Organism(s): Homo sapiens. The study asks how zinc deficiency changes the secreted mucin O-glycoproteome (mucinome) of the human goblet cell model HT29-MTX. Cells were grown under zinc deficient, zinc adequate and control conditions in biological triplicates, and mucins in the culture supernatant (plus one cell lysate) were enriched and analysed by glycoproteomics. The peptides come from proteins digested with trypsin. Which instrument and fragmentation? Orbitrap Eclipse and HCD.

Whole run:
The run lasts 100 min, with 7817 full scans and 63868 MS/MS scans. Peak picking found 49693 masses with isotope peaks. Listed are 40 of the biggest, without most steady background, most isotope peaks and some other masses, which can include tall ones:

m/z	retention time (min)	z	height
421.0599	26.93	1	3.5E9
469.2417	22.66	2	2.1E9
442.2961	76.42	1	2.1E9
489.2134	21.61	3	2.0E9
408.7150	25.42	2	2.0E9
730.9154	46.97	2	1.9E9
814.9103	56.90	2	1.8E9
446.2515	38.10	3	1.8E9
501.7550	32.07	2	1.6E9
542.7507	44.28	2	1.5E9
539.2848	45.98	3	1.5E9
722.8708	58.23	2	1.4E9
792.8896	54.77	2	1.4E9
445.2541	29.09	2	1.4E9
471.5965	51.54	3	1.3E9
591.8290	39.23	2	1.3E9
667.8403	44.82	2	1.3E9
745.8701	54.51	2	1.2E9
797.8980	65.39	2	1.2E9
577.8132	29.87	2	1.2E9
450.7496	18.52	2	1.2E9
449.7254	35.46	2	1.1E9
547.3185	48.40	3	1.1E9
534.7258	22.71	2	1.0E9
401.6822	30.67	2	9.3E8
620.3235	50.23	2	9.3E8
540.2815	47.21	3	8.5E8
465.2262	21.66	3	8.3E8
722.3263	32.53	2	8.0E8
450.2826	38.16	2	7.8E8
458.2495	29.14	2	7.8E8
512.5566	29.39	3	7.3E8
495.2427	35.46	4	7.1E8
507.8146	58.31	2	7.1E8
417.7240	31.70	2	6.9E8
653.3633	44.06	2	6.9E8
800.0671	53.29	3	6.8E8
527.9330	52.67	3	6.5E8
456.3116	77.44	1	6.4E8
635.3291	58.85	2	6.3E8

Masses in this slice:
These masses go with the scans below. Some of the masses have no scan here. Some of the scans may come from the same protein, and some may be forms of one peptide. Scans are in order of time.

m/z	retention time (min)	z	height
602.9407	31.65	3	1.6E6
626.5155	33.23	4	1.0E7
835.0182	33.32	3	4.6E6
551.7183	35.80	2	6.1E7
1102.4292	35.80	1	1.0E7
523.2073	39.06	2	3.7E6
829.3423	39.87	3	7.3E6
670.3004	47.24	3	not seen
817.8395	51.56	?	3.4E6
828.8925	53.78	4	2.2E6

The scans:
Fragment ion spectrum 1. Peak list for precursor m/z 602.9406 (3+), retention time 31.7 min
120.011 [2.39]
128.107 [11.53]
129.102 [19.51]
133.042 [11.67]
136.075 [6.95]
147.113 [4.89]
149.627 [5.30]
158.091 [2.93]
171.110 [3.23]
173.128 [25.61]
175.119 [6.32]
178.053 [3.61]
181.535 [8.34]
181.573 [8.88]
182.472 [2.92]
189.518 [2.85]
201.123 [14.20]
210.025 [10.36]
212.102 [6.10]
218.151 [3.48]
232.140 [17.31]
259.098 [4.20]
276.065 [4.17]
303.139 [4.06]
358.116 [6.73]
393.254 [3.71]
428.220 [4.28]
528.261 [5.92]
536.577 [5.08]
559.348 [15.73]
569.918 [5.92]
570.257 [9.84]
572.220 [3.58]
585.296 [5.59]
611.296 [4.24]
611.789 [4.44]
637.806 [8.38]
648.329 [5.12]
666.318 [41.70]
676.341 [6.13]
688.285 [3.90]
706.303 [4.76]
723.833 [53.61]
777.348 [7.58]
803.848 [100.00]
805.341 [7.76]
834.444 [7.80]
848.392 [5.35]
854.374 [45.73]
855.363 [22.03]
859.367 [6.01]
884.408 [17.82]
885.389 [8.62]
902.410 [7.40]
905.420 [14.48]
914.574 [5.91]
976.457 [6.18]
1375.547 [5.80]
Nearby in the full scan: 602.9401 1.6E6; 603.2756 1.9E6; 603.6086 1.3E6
Fragment assignments: none
Suggested sequence: no peptide assigned

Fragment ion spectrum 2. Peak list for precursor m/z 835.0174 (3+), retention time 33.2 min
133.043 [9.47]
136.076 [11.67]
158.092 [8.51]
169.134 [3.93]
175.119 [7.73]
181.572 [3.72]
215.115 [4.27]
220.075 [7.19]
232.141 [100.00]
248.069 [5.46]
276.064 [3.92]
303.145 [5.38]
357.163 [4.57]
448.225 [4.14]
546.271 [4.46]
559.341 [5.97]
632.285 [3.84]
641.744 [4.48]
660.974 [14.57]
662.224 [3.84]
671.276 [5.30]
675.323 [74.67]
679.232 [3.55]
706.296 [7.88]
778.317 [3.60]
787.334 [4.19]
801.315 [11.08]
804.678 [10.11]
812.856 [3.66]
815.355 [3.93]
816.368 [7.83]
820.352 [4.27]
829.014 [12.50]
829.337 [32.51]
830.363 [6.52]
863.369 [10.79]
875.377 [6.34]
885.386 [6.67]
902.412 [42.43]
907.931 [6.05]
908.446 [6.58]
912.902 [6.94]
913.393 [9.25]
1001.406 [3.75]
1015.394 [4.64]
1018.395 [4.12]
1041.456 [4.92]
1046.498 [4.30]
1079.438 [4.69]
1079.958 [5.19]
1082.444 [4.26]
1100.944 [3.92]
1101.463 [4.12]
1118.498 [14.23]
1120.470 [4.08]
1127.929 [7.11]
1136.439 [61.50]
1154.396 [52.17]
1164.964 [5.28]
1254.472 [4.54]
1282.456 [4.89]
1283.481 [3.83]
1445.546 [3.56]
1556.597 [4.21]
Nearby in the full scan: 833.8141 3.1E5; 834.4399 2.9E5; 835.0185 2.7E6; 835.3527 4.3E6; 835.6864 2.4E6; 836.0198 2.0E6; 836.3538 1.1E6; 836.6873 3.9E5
Fragment assignments: y1 175.119, y2 232.141, y5 546.271, y6 706.296, y8 902.412, y12(2+) 675.323, y14(2+) 812.856, y15(2+) 863.369, y16(2+) 912.902, b2 248.069, b5 679.232, b9 1154.396, b11 1282.456, b11(2+) 641.744, b12 1445.546, b13(2+) 801.315, b19(2+) 1136.439, b20(2+) 1164.964, y1-NH3 158.092, y2-NH3 215.115, y8-NH3 885.386, b19-NH3(2+) 1127.929, a1 133.043, a2 220.075, a11 1254.472, parent-H2O(3+) 829.014, parent-NH3(3+) 829.337, internal C(cam)D 276.064, imm Y 136.076
Suggested sequence: C(cam)SC(cam)DRVTC(cam)DGAYRPVC(cam)AQDGR
Conf.: very strong
From: Agrin (AGRN, O00468)

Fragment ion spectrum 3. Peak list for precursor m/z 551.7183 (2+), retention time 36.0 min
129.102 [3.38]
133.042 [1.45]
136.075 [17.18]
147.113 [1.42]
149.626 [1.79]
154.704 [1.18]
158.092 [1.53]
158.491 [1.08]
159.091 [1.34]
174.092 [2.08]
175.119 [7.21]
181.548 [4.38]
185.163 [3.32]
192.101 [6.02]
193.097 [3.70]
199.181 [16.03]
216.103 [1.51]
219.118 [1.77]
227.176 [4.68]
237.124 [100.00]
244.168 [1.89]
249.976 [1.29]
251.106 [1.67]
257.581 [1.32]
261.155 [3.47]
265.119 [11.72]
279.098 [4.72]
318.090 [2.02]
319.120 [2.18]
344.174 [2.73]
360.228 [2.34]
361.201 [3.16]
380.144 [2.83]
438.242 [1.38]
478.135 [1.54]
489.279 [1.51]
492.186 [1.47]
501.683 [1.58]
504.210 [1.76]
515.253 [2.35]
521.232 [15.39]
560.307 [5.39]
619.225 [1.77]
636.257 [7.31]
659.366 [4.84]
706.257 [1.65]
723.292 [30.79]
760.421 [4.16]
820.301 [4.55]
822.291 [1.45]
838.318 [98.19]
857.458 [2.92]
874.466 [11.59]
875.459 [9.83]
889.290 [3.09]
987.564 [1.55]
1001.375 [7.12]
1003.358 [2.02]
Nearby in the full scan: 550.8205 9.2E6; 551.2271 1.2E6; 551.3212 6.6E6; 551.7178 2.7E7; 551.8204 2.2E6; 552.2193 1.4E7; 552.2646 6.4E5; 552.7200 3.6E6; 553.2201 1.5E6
Fragment assignments: y1 175.119, y2 361.201, y3 521.232, y4 636.257, y5 723.292, y6 838.318, y7 1001.375, b2 265.119, b3 380.144, y1-NH3 158.092, y2-NH3 344.174, y3-NH3 504.210, y4-NH3 619.225, y5-NH3 706.257, y6-H2O 820.301, y7-H2O(2+) 492.186, a2 237.124, internal YD 279.098, imm C(cam) 133.042, imm Y 136.075, imm W 159.091
Suggested sequence: TYDSDC(cam)WR
Conf.: very strong
From: Agrin (AGRN, O00468)

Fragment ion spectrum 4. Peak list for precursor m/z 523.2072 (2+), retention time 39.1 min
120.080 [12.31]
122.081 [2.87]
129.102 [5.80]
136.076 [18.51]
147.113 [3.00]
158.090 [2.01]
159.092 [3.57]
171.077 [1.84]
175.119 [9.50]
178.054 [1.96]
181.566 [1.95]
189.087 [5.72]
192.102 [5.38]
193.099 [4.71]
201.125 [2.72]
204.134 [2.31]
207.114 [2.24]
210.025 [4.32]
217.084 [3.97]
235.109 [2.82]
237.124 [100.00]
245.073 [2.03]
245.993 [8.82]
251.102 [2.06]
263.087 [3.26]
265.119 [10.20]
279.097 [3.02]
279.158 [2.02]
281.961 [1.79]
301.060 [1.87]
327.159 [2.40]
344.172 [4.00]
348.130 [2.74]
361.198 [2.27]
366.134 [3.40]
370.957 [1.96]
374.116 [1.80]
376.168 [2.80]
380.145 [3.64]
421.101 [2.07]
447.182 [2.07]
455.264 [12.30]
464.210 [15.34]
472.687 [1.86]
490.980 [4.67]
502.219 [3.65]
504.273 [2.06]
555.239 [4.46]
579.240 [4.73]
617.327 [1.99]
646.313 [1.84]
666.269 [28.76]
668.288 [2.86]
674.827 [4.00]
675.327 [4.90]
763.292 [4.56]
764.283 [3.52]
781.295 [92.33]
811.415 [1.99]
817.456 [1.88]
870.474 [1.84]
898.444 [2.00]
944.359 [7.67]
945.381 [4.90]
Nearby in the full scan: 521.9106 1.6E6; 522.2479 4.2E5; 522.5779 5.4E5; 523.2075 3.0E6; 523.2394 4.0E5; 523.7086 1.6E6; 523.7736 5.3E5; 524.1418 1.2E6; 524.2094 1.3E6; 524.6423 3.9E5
Relative to scan 3, this peptide measures about 57.02 Da lighter. Recurring here: that scan's b2, b3, y1 and y2. Moved by the same mass: scan 3's y3 to 464.210, y4 to 579.240, y5 to 666.269, y6 to 781.295, y7 to 944.359.
Fragment assignments: y1 175.119, y2 361.198, y3 464.210, y4 579.240, y5 666.269, y6 781.295, y7 944.359, y7(2+) 472.687, b2 265.119, b3 380.145, y1-NH3 158.090, y2-NH3 344.172, y3-NH3 447.182, y6-H2O 763.292, a2 237.124, internal YD-CO 251.102, internal YD 279.097, internal DSDC 421.101, imm Y 136.076, imm W 159.092
Suggested sequence: TYDSDCWR
Conf.: very strong
From: Agrin (AGRN, O00468)

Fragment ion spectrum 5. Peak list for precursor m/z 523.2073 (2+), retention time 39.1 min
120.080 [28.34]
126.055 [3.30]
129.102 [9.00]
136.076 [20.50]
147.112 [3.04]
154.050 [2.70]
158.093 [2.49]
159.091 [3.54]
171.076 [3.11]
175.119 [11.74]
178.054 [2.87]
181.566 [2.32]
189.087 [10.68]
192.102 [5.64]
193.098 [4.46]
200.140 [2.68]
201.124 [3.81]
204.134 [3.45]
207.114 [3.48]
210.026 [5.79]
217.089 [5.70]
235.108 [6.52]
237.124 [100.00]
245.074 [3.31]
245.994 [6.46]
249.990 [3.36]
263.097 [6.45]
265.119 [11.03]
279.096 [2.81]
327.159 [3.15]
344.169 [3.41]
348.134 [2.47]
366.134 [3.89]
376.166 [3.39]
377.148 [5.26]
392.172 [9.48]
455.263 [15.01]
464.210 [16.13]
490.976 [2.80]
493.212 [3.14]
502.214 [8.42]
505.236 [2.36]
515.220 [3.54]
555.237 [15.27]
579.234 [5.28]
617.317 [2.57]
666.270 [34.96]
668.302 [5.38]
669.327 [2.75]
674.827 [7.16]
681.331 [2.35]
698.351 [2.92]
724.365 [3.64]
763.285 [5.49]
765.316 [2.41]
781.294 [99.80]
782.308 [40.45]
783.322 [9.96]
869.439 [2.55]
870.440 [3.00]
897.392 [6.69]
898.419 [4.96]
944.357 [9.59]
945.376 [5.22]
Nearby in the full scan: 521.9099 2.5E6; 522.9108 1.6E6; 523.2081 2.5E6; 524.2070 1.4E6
The same precursor as scan 4 and at about the same time. Recurring here: that scan's b2, y1, y3, y4, y5, y6 and y7.
Fragment assignments: y1 175.119, y3 464.210, y4 579.234, y5 666.270, y6 781.294, y7 944.357, b2 265.119, y1-NH3 158.093, y2-NH3 344.169, y6-H2O 763.285, a2 237.124, internal YD 279.096, imm Y 136.076, imm W 159.091
Suggested sequence: TYDSDCWR
Conf.: very strong
From: Agrin (AGRN, O00468)

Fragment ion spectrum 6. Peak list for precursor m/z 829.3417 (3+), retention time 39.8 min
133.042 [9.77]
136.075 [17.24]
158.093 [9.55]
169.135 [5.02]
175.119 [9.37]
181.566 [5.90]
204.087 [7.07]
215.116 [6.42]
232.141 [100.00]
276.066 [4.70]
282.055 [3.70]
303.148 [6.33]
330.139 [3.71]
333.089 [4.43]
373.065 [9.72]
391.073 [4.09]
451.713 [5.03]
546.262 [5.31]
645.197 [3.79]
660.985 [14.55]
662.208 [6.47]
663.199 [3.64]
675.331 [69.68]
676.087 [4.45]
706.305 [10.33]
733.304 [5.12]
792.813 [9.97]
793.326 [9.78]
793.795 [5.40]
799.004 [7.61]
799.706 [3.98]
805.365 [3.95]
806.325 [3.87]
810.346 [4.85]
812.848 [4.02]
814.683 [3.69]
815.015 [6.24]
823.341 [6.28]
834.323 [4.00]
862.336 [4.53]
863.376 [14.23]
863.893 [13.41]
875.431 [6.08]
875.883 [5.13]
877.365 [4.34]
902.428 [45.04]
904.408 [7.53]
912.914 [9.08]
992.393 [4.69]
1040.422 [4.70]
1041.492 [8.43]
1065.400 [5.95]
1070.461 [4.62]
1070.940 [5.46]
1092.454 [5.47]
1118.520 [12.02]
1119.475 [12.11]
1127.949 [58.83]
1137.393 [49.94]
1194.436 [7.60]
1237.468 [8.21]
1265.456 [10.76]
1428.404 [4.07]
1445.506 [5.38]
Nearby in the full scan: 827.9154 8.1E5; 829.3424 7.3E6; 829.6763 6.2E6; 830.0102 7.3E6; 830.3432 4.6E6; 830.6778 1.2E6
Against scan 2, this peptide measures about 17.03 Da lighter. The peaks in common include scan 2's y2, y5, y6, y8, y12(2+), y14(2+), y15(2+) and y16(2+). Moved by the same mass, divided by the ion's charge: that scan's b5 to 662.208, b9 to 1137.393, b11 to 1265.456, b13(2+) to 792.813, b19(2+) to 1127.949.
Fragment assignments: y1 175.119, y2 232.141, y5 546.262, y6 706.305, y7 805.365, y8 902.428, y8(2+) 451.713, y12(2+) 675.331, y14(2+) 812.848, y15(2+) 863.376, y16(2+) 912.914, b3 391.073, b5 662.208, b7 862.336, b9 1137.393, b11 1265.456, b13(2+) 792.813, b19(2+) 1127.949, y1-NH3 158.093, y2-NH3 215.116, y3-NH3 330.139, y9-NH3 1041.492, y16-NH3(2+) 904.408, y19-H2O(2+) 1119.475, b3-H2O 373.065, a7 834.323, parent-H2O(3+) 823.341, internal C(cam)D 276.066, internal C(cam)DG 333.089, imm C(cam) 133.042, imm Y 136.075
Suggested sequence: C(pyrocam)SC(cam)DRVTC(cam)DGAYRPVC(cam)AQDGR
Conf.: moderate
From: Agrin (AGRN, O00468), if the peptide is right

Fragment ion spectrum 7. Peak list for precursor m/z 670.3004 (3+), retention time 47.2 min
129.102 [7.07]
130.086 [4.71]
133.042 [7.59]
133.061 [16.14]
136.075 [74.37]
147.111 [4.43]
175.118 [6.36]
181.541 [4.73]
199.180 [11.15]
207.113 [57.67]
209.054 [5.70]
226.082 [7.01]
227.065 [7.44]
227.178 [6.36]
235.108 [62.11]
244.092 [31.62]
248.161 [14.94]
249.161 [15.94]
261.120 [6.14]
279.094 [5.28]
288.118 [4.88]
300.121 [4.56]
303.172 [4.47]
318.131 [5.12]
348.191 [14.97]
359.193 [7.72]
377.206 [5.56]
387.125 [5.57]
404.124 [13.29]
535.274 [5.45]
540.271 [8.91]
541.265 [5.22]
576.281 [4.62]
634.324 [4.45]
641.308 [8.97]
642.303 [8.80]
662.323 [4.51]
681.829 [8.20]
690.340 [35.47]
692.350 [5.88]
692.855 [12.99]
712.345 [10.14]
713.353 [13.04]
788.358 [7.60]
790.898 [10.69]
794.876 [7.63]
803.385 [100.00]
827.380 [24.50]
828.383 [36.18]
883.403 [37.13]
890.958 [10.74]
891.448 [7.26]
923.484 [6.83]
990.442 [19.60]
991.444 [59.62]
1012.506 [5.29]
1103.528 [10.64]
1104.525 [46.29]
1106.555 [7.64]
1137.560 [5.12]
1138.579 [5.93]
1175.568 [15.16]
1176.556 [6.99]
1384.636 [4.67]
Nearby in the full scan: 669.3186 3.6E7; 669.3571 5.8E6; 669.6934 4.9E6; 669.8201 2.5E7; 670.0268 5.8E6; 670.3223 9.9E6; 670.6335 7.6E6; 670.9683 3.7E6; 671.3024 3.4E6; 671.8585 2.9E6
Fragment assignments: y1 175.118, y4 535.274, y5 634.324, y11(2+) 690.340, y13(2+) 803.385, y14(2+) 883.403, b2 244.092, b3 404.124, y11-NH3(2+) 681.829, y13-NH3(2+) 794.876, b2-H2O 226.082, b2-NH3 227.065, imm C(cam) 133.042
Suggested sequence: DQC(cam)PEPC(cam)RFNAVC(cam)LSR
Conf.: strong
From: Agrin (AGRN, O00468)
Probable co-eluting peptide: YALYDATYETK [z=2] - y1 147.111, b2 235.108, y2 248.161, b3 348.191, y3 377.206, y7 827.380, y8 990.442, y9 1103.528

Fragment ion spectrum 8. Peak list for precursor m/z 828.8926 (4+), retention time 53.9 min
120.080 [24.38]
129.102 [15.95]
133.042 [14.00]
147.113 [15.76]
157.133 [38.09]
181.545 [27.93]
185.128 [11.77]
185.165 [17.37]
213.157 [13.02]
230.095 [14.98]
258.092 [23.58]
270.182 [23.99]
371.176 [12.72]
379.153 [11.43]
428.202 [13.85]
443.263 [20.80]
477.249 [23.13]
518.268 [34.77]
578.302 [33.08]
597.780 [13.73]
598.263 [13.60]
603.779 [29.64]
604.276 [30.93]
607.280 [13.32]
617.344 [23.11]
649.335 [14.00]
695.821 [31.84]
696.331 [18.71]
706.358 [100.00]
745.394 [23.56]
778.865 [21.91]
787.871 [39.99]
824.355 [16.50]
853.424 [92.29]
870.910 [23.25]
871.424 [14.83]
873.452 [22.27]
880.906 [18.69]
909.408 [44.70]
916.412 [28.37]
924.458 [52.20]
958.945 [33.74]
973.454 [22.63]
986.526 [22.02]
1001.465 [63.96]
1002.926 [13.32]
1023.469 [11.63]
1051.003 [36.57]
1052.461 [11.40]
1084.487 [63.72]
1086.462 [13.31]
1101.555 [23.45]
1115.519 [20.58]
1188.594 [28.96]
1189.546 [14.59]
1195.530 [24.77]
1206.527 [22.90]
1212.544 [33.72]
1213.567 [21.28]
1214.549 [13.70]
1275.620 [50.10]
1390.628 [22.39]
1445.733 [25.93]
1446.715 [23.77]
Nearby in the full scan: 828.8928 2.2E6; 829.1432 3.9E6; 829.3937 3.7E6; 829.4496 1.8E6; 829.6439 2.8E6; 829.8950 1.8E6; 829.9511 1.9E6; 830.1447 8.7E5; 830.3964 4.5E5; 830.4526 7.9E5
Fragment assignments: y1 147.113, y4 477.249, y5 578.302, y6 649.335, y7 706.358, y8 853.424, y9 924.458, y10 1084.487, y11 1212.544, b2 185.128, b13 1390.628, b13(2+) 695.821, b15(2+) 787.871, b17(2+) 916.412, b19(2+) 1001.465, b20(2+) 1051.003, y1-H2O 129.102, y11-NH3 1195.530, y11-H2O(2+) 597.780, y11-NH3(2+) 598.263, b6-NH3 617.344, b7-NH3 745.394, b15-H2O(2+) 778.865, a2 157.133, internal PC(cam)-CO 230.095, internal PC(cam) 258.092, internal PC(cam)L 371.176, imm F 120.080, imm C(cam) 133.042
Suggested sequence: AIPSKHQGPC(cam)DQAPSPC(cam)LGVQC(cam)AFGATC(cam)AVK
Conf.: strong
From: Agrin (AGRN, O00468)
Probable co-eluting peptide: VIGLSSDLQQVGGASAR [z=2] - b3 270.182, y6 518.268, y9 873.452, y11 1101.555, y12 1188.594, y13 1275.620, y15 1445.733

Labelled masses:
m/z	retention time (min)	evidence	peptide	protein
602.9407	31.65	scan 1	unknown	-
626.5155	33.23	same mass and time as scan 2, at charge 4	C(cam)SC(cam)DRVTC(cam)DGAYRPVC(cam)AQDGR	AGRN
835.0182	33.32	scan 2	C(cam)SC(cam)DRVTC(cam)DGAYRPVC(cam)AQDGR	AGRN
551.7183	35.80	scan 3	TYDSDC(cam)WR	AGRN
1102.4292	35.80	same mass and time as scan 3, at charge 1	TYDSDC(cam)WR	AGRN
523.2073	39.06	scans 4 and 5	TYDSDCWR	AGRN
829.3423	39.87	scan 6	C(pyrocam)SC(cam)DRVTC(cam)DGAYRPVC(cam)AQDGR (uncertain)	AGRN, if the peptide is right
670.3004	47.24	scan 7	DQC(cam)PEPC(cam)RFNAVC(cam)LSR	AGRN
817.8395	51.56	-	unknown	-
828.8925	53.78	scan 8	AIPSKHQGPC(cam)DQAPSPC(cam)LGVQC(cam)AFGATC(cam)AVK	AGRN

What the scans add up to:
- Scans 2, 3, 4, 5, 7 and 8: 4 peptides of Agrin (AGRN, O00468). These scans cover residues 393-408, 414-442 and 452-482 of its 2068 residues. Scan 6 may belong here too.